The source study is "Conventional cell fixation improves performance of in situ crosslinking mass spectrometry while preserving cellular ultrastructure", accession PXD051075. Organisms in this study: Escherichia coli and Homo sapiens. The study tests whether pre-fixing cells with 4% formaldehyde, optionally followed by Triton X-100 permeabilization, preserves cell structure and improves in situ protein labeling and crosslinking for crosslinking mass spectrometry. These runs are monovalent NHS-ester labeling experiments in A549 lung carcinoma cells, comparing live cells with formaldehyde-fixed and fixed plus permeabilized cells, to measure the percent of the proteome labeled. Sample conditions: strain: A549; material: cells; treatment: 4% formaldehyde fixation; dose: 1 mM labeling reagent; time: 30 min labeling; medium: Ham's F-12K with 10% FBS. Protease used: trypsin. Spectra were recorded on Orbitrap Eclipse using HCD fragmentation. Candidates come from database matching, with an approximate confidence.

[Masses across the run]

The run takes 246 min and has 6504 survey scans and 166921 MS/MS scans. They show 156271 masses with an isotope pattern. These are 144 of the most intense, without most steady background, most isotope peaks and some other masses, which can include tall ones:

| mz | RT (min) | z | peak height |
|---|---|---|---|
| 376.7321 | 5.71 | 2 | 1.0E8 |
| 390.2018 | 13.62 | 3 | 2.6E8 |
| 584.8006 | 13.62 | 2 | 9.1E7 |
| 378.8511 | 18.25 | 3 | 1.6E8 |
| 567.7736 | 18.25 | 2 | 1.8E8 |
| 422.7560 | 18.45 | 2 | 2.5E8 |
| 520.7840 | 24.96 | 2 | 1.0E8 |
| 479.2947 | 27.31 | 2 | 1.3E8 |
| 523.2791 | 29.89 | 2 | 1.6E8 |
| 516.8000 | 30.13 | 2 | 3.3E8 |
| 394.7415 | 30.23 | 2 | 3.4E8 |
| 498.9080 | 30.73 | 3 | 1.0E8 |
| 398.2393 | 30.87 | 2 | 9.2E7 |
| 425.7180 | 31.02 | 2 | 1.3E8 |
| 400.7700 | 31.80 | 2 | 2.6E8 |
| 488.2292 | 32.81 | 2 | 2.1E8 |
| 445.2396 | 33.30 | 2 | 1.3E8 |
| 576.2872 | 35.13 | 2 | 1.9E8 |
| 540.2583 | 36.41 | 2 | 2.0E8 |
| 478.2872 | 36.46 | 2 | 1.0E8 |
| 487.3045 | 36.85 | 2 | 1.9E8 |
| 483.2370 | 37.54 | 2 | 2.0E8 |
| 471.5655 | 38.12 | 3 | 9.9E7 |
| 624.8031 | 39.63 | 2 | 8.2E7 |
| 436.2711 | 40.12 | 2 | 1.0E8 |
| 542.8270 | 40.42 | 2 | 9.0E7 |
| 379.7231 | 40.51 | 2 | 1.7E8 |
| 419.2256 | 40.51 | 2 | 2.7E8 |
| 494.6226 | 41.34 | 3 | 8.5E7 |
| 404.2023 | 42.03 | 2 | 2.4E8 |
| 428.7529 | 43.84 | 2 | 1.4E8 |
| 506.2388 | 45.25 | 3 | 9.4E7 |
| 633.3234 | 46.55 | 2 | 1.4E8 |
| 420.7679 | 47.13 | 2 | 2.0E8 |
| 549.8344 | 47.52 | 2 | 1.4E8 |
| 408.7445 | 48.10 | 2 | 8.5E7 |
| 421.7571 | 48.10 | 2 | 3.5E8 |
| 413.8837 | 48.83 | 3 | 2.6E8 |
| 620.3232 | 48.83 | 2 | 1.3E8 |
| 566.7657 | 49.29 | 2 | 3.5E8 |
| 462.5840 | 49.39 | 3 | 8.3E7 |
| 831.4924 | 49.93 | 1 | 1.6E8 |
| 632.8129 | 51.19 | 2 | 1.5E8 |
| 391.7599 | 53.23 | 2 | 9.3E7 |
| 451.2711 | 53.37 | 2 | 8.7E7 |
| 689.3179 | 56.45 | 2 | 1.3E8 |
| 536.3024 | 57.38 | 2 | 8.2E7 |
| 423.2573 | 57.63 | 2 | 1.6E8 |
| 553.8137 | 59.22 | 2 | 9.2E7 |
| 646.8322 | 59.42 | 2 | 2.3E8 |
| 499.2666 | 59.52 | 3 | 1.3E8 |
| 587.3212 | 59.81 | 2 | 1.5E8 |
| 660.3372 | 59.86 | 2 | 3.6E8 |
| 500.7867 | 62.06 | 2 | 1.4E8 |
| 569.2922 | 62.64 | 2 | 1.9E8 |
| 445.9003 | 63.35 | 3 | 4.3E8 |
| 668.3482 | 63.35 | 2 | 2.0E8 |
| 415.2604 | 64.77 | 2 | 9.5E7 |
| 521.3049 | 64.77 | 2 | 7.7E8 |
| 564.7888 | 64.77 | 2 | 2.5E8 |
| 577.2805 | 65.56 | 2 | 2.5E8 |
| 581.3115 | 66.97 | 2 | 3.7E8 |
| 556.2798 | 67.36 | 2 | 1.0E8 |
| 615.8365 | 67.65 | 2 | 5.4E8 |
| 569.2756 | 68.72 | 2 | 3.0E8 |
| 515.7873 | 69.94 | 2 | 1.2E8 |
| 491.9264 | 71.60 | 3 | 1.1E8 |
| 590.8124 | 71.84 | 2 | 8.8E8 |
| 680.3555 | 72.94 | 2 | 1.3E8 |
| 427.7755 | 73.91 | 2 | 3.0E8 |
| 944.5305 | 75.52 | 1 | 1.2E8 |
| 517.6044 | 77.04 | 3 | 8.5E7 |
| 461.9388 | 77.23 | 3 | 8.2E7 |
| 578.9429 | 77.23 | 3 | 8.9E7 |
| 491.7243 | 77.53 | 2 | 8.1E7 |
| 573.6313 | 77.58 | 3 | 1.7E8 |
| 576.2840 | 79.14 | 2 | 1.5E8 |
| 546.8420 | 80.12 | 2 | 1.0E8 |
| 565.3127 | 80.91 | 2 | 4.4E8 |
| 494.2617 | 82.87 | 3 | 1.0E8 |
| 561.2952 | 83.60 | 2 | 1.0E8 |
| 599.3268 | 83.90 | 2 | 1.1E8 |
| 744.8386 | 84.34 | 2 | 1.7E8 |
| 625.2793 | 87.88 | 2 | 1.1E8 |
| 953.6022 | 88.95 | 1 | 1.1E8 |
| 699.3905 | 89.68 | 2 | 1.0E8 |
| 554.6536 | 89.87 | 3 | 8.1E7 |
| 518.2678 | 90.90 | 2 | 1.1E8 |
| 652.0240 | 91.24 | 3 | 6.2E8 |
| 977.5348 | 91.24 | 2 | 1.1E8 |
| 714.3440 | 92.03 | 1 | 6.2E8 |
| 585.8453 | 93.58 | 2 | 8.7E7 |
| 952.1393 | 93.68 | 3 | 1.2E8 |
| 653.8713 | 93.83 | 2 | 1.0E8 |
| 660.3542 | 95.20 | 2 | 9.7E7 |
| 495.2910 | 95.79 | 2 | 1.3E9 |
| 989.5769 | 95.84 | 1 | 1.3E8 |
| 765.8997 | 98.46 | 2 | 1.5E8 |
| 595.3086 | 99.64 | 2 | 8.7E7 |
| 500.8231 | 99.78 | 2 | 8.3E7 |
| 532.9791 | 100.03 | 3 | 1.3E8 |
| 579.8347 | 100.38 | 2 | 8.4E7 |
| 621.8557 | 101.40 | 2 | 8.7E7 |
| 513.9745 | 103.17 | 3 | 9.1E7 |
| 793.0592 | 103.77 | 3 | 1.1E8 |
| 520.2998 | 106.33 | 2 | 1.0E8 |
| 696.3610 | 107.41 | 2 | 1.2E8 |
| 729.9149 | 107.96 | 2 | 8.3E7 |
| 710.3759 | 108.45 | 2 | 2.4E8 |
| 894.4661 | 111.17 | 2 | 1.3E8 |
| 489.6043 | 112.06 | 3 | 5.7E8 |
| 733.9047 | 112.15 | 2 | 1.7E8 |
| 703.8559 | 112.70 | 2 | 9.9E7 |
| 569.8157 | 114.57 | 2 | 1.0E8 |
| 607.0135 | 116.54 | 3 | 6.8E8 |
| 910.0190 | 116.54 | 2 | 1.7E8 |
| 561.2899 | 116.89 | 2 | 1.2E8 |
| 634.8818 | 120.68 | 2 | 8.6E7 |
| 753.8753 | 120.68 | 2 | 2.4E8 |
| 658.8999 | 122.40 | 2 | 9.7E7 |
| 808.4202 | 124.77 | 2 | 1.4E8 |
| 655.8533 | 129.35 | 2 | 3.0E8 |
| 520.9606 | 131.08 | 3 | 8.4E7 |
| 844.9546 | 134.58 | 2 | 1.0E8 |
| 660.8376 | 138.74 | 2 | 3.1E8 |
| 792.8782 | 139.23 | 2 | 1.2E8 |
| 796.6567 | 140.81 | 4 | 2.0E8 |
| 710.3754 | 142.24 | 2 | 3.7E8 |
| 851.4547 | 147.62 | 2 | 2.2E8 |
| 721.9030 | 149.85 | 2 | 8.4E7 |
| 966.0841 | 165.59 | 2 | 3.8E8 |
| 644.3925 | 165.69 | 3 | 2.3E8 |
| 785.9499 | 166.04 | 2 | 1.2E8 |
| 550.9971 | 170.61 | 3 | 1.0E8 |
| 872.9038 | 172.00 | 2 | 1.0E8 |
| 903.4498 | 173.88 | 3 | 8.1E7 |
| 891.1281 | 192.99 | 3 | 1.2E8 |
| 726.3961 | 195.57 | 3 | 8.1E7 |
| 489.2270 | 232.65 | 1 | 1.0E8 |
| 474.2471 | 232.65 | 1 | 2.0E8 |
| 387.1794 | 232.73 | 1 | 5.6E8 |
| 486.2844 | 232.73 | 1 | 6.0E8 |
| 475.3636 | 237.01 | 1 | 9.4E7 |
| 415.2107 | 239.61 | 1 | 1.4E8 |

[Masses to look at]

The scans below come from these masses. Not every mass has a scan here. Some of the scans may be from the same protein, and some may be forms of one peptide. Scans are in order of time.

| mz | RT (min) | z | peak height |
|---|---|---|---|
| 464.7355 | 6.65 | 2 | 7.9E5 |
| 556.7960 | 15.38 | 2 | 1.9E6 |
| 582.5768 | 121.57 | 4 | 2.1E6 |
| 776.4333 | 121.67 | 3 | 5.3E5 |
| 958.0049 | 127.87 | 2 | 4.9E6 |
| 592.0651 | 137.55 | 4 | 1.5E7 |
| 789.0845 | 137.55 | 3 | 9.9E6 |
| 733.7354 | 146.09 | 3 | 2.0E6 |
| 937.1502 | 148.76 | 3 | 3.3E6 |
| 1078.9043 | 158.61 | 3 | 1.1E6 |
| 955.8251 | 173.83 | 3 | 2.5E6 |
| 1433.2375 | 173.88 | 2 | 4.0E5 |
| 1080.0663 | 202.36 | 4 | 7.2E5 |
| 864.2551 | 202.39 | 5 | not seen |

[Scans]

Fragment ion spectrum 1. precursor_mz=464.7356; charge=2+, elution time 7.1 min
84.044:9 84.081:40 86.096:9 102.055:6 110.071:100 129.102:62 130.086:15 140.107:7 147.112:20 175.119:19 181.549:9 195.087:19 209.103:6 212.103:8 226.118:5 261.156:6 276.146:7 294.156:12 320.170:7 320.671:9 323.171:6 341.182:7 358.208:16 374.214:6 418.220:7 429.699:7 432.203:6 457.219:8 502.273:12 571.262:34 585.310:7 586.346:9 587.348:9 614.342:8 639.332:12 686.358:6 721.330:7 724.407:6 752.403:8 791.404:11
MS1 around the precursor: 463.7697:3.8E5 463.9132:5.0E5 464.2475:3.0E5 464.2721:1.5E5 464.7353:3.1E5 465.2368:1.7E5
Peak assignments: 147.112 y1; 261.156 y2; 358.208 y3; 791.404 y7; 195.087 b2; 294.156 b3; 457.219 b4; 571.262 b5; 129.102 y1-H2O; 130.086 y1-NH3; 341.182 y3-NH3; 276.146 b3-H2O; 212.103 int. NP; 84.081 Imm-K-NH3; 110.071 Imm-H
Plausible peptides:
  HGVYNPNK (prob. 99%)
Likely interfering peptide: RFGGPVHHQAQR/3 at m/z 463.91, with 175.119 y1; 374.214 y3; 418.220 b4; 502.273 y4; 614.342 b6; 639.332 y5

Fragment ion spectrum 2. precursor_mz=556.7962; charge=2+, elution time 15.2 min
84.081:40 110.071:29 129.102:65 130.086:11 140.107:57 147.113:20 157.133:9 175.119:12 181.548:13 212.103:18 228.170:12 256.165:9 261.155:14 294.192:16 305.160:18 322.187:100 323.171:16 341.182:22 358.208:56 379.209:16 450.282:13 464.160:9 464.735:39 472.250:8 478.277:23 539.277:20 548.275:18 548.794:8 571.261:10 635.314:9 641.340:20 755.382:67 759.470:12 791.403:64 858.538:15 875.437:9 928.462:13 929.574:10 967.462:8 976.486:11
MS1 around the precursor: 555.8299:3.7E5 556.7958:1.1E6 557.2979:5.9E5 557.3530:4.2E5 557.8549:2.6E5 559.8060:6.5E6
Against scan 1, the neutral mass is about 184.12 Da heavier. Recurring here: that scan's y1, y2, y3 and y7. Shifted by that mass: that scan's b2 to 379.209 (b3 here), b3 to 478.277 (b4 here), b4 to 641.340 (b5 here), b5 to 755.382 (b6 here).
Peak assignments: 147.113 y1; 261.155 y2; 358.208 y3; 472.250 y4; 635.314 y5; 791.403 y7; 928.462 y8; 464.735 y8 2+; 322.187 b2; 379.209 b3; 478.277 b4; 641.340 b5; 755.382 b6; 129.102 y1-H2O; 130.086 y1-NH3; 341.182 y3-NH3; 305.160 b2-NH3; 157.133 a1; 294.192 a2; 450.282 a4; 212.103 int. NP; 84.081 Imm-K-NH3; 110.071 Imm-H
Plausible peptides:
  K(+56.03)HGVYNPNK (prob. 65%)
  (+56.03)-KHGVYNPNK (prob. 20%)
Localization is not certain.

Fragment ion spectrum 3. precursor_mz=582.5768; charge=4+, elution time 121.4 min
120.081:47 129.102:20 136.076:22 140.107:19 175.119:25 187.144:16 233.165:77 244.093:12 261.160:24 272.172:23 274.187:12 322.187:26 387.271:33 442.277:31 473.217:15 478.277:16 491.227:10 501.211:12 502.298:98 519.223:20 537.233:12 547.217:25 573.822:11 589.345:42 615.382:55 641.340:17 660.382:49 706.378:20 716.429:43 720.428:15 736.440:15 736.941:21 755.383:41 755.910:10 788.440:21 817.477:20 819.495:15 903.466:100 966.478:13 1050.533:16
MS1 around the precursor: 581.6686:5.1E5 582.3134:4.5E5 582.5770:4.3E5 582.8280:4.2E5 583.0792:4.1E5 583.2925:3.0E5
Peak assignments: 175.119 y1; 274.187 y2; 387.271 y3; 502.298 y4; 615.382 y5; 716.429 y6; 817.477 y7; 322.187 b2; 478.277 b4; 641.340 b5; 755.383 b6; 966.478 b8; 706.378 b12 2+; 755.910 b13 2+; 233.165 int. IF-CO; 261.160 int. IF; 120.081 Imm-F; 136.076 Imm-Y
Plausible peptides:
  K(+56.03)HGVYNPNKIFGVTTLDIVR (prob. 80%)
  (+56.03)-KHGVYNPNKIFGVTTLDIVR (prob. 5%)
Localization is not certain.

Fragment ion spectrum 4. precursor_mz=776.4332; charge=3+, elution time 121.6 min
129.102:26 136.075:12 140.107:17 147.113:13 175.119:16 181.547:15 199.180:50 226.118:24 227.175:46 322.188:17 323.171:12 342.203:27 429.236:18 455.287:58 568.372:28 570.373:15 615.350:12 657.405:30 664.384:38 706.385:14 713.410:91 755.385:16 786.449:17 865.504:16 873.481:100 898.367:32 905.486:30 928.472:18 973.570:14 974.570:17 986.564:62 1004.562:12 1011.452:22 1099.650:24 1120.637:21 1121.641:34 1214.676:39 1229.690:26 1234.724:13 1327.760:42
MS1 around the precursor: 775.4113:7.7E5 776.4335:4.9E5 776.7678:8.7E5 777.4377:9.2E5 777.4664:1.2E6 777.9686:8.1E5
Peak assignments: 175.119 y1; 973.570 y9; 1120.637 y10; 322.188 b2; 755.385 b6; 706.385 b12 2+; 136.075 Imm-Y; 974.570 y9 isotope
Plausible peptides:
  K(+56.03)HGVYNPNKIFGVTTLDIVR (prob. 40%)

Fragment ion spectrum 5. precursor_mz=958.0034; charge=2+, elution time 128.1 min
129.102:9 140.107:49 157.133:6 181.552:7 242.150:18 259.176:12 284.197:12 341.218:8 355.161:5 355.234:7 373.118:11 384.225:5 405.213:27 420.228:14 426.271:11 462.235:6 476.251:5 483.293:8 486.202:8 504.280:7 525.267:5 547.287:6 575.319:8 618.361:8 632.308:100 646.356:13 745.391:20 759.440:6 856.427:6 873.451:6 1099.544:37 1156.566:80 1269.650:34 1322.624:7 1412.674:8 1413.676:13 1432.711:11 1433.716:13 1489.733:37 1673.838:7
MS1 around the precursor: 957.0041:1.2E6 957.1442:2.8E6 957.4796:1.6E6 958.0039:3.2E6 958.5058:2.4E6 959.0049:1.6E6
Peak assignments: 420.228 y3; 632.308 y5; 745.391 y6; 873.451 y7; 1099.544 y9; 1156.566 y10; 1269.650 y11; 1432.711 y12; 1489.733 y13; 242.150 b3; 426.271 b4; 483.293 b5; 646.356 b6; 759.440 b7; 129.102 y1-H2O; 856.427 y7-NH3; 618.361 a6; 284.197 int. VK(+56.03); 341.218 int. VK(+56.03)G; 355.161 int. PEQ; 355.234 int. AVK(+56.03); 373.118 int. PDC(+57.02); 405.213 int. K(+56.03)GY; 486.202 int. LPDC(+57.02); 504.280 int. VK(+56.03)GY; 1433.716 y12 isotope
Plausible peptides:
  AAVK(+56.03)GYLGPEQLPDC(+57.02)LK (prob. 90%)

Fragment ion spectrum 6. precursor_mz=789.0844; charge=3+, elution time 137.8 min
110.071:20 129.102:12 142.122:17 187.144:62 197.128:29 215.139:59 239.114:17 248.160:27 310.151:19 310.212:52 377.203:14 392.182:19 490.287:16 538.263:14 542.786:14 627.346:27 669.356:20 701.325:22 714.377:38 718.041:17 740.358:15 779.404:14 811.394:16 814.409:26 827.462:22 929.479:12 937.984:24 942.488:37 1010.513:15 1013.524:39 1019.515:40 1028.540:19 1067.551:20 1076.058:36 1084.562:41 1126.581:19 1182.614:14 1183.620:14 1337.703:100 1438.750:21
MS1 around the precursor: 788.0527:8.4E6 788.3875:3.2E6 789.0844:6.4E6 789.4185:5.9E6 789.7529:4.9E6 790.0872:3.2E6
Peak assignments: 248.160 y2; 377.203 y3; 490.287 y4; 627.346 y5; 714.377 y6; 827.462 y7; 942.488 y8; 1013.524 y9; 1084.562 y10; 542.786 y10 2+; 1183.620 y11; 1337.703 y13; 669.356 y13 2+; 1438.750 y14; 937.984 y18 2+; 1019.515 y19 2+; 1076.058 y20 2+; 1126.581 y21 2+; 215.139 b2; 1028.540 b9; 1182.614 b11; 129.102 y1-H2O; 779.404 y15-H2O 2+; 197.128 b2-H2O; 310.212 b3-H2O; 929.479 b18-H2O 2+; 187.144 a2; 239.114 int. HT; 310.151 int. AHT; 392.182 int. LYD; 110.071 Imm-H
Plausible peptides:
  LTLYDIAHTPGVAADLSHIETK (prob. 99%)

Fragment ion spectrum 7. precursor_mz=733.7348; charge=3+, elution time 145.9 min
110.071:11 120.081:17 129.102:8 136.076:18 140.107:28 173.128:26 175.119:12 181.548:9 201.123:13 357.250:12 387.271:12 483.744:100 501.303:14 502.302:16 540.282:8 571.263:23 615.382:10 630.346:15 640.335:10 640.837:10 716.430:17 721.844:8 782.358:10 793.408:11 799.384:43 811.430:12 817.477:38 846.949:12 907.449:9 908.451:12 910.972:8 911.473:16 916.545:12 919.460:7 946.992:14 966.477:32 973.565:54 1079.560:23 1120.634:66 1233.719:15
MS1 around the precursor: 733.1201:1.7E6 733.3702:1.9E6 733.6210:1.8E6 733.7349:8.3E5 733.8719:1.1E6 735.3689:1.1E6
Peak assignments: 175.119 y1; 387.271 y3; 502.302 y4; 615.382 y5; 716.430 y6; 817.477 y7; 916.545 y8; 973.565 y9; 1120.634 y10; 1233.719 y11; 571.263 b5; 782.358 b7; 966.477 b8; 483.744 b8 2+; 1079.560 b9; 540.282 b9 2+; 173.128 int. VT-CO; 201.123 int. VT; 110.071 Imm-H; 120.081 Imm-F; 136.076 Imm-Y
Plausible peptides:
  HGVYNPNK(+56.03)IFGVTTLDIVR (prob. 90%)

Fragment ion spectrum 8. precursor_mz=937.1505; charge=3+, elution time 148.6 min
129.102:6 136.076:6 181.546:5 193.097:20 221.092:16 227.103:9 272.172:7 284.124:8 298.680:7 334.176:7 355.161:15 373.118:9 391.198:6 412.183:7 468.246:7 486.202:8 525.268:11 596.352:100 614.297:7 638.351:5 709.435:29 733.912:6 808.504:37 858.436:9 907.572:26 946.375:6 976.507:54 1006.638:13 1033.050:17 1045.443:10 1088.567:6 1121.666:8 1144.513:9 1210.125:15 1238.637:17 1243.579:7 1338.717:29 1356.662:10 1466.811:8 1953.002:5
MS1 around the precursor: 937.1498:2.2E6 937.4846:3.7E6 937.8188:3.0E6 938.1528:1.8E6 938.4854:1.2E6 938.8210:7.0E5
Peak assignments: 272.172 y2; 596.352 y6; 298.680 y6 2+; 709.435 y7; 808.504 y8; 907.572 y9; 1006.638 y10; 1121.666 y11; 1338.717 y13; 1466.811 y14; 733.912 y14 2+; 976.507 y18 2+; 1033.050 y19 2+; 1210.125 y22 2+; 1238.637 y23 2+; 221.092 b2; 334.176 b3; 391.198 b4; 858.436 b8; 1088.567 y20-NH3 2+; 193.097 a2; 227.103 int. PE; 284.124 int. GPE; 355.161 int. PEQ; 373.118 int. PDC(+57.02); 412.183 int. GPEQ; 468.246 int. PEQL; 486.202 int. LPDC(+57.02); 614.297 int. PDC(+57.02)LK; 136.076 Imm-Y
Plausible peptides:
  GYLGPEQLPDC(+57.02)LKGC(+57.02)DVVVIPAGVPR (prob. 99%)

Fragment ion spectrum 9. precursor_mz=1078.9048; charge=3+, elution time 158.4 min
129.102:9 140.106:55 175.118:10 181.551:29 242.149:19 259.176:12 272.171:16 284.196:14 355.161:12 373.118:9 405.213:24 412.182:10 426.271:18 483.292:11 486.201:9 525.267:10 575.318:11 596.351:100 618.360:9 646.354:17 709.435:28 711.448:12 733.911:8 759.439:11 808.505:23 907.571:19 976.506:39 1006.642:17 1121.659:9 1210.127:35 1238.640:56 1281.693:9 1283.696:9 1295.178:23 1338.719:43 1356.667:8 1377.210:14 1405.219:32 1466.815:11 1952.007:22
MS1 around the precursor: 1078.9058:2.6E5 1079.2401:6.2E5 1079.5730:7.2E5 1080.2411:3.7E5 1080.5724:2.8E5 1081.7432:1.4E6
Against scan 5, this peptide measures about 1319.70 Da heavier. Recurring here: that scan's b3, b4, b5, b6 and b7. Moved by the same mass: that scan's y5 to 1952.007 (y18 here).
Peak assignments: 175.118 y1; 272.171 y2; 596.351 y6; 709.435 y7; 808.505 y8; 907.571 y9; 1006.642 y10; 1121.659 y11; 1281.693 y12; 1338.719 y13; 1466.815 y14; 733.911 y14 2+; 1952.007 y18; 976.506 y18 2+; 1210.127 y22 2+; 1238.640 y23 2+; 1295.178 y24 2+; 1405.219 y26 2+; 242.149 b3; 426.271 b4; 483.292 b5; 646.354 b6; 759.439 b7; 1283.696 b12; 618.360 a6; 284.196 int. VK(+56.03); 355.161 int. PEQ; 373.118 int. PDC(+57.02); 405.213 int. K(+56.03)GY; 412.182 int. GPEQ; 486.201 int. LPDC(+57.02)
Plausible peptides:
  AAVK(+56.03)GYLGPEQLPDC(+57.02)LKGC(+57.02)DVVVIPAGVPR (prob. 90%)

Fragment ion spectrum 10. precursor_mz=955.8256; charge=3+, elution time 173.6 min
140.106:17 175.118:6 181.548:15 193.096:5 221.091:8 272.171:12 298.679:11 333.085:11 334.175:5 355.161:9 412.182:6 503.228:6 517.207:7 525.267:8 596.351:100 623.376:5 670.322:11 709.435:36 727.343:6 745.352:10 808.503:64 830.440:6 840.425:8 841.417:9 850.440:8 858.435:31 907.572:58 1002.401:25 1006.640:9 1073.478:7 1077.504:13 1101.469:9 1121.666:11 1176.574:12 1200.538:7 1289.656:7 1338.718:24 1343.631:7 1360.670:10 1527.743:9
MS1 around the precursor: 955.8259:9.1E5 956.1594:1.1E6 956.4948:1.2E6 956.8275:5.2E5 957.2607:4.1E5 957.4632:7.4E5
Against scan 8, this peptide measures about 56.03 Da heavier. Recurring here: scan 8's y6, y6 2+, y7, y8, y9, y10, y11 and y13.
Peak assignments: 175.118 y1; 272.171 y2; 596.351 y6; 298.679 y6 2+; 709.435 y7; 808.503 y8; 907.572 y9; 1006.640 y10; 1121.666 y11; 1338.718 y13; 221.091 b2; 334.175 b3; 745.352 b7; 858.435 b8; 1343.631 b12; 1527.743 b13; 727.343 b7-H2O; 840.425 b8-H2O; 193.096 a2; 830.440 a8; 333.085 int. GC(+57.02)D; 355.161 int. PEQ; 412.182 int. GPEQ; 517.207 int. K(+56.03)GC(+57.02)D; 670.322 int. PDC(+57.02)LK(+56.03)
Plausible peptides:
  GYLGPEQLPDC(+57.02)LK(+56.03)GC(+57.02)DVVVIPAGVPR (prob. 90%)

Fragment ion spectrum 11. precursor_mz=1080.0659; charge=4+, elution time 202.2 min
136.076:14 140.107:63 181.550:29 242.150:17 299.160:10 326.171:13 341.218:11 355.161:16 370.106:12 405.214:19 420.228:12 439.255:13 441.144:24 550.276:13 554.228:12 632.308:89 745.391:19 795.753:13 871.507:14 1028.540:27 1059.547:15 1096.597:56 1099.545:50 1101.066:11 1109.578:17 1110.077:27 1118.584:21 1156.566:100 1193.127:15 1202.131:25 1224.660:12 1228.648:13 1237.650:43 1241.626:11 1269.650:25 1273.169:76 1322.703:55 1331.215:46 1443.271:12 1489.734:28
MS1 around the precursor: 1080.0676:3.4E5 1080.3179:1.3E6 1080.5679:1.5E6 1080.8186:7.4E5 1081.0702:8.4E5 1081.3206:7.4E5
Peak assignments: 420.228 y3; 632.308 y5; 745.391 y6; 1099.545 y9; 550.276 y9 2+; 1156.566 y10; 1269.650 y11; 1489.734 y13; 1028.540 b9; 1059.547 b20 2+; 1110.077 b21 2+; 1202.131 b22 2+; 1237.650 b23 2+; 1273.169 b24 2+; 1322.703 b25 2+; 1443.271 b27 2+; 1101.066 b21-H2O 2+; 1193.127 b22-H2O 2+; 1228.648 b23-H2O 2+; 242.150 int. K(+56.03)G; 326.171 int. LPD; 341.218 int. VK(+56.03)G; 355.161 int. PEQ; 405.214 int. K(+56.03)GY; 136.076 Imm-Y
Plausible peptides:
  LTLYDIAHTPGVAADLSHIETK(+56.03)AAVK(+56.03)GYLGPEQLPDC(+57.02)LK (prob. 40%)

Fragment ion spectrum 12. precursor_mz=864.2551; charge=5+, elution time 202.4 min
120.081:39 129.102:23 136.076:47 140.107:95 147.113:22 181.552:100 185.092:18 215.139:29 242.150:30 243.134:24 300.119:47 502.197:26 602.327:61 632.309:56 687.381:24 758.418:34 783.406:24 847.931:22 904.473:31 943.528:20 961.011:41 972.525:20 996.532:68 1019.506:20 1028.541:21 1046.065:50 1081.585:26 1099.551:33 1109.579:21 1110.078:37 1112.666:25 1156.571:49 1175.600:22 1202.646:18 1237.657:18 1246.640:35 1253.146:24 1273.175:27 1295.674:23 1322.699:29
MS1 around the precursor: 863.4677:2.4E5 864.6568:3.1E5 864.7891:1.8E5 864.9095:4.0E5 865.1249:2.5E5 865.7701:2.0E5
Peak assignments: 147.113 y1; 632.309 y5; 1099.551 y9; 1156.571 y10; 215.139 b2; 1028.541 b9; 1110.078 b21 2+; 1237.657 b23 2+; 1273.175 b24 2+; 1322.699 b25 2+; 943.528 b26 3+; 129.102 y1-H2O; 242.150 int. VAA; 136.076 Imm-Y
Plausible peptides:
  LTLYDIAHTPGVAADLSHIETK(+56.03)AAVK(+56.03)GYLGPEQLPDC(+57.02)LK (prob. 35%)

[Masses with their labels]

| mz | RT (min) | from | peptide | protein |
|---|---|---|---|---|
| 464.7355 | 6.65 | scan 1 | HGVYNPNK | MDH2 |
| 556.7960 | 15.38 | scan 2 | K(+56.03)HGVYNPNK (site uncertain) | MDH2 |
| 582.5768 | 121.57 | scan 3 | K(+56.03)HGVYNPNKIFGVTTLDIVR (site uncertain) | MDH2 |
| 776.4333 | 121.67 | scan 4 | K(+56.03)HGVYNPNKIFGVTTLDIVR (only a guess) | MDH2, if the peptide is right |
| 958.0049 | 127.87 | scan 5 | AAVK(+56.03)GYLGPEQLPDC(+57.02)LK | MDH2 |
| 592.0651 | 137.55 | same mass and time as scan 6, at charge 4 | LTLYDIAHTPGVAADLSHIETK | MDH2 |
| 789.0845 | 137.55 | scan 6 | LTLYDIAHTPGVAADLSHIETK | MDH2 |
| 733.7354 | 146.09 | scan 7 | HGVYNPNK(+56.03)IFGVTTLDIVR | MDH2 |
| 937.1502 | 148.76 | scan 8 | GYLGPEQLPDC(+57.02)LKGC(+57.02)DVVVIPAGVPR | MDH2 |
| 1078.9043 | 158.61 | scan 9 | AAVK(+56.03)GYLGPEQLPDC(+57.02)LKGC(+57.02)DVVVIPAGVPR | MDH2 |
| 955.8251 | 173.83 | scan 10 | GYLGPEQLPDC(+57.02)LK(+56.03)GC(+57.02)DVVVIPAGVPR | MDH2 |
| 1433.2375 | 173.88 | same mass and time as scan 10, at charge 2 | GYLGPEQLPDC(+57.02)LK(+56.03)GC(+57.02)DVVVIPAGVPR | MDH2 |
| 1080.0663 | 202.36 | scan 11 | LTLYDIAHTPGVAADLSHIETK(+56.03)AAVK(+56.03)GYLGPEQLPDC(+57.02)LK (only a guess) | MDH2, if the peptide is right |
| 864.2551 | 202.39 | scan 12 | LTLYDIAHTPGVAADLSHIETK(+56.03)AAVK(+56.03)GYLGPEQLPDC(+57.02)LK (only a guess) | MDH2, if the peptide is right |

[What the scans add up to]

- Scans 1, 2, 3, 5, 6, 7, 8, 9 and 10: 8 peptides of Malate dehydrogenase, mitochondrial (MDH2, P40926). These scans cover residues 53-104 and 157-176 of its 338 residues. Scans 4, 11 and 12 may belong here too.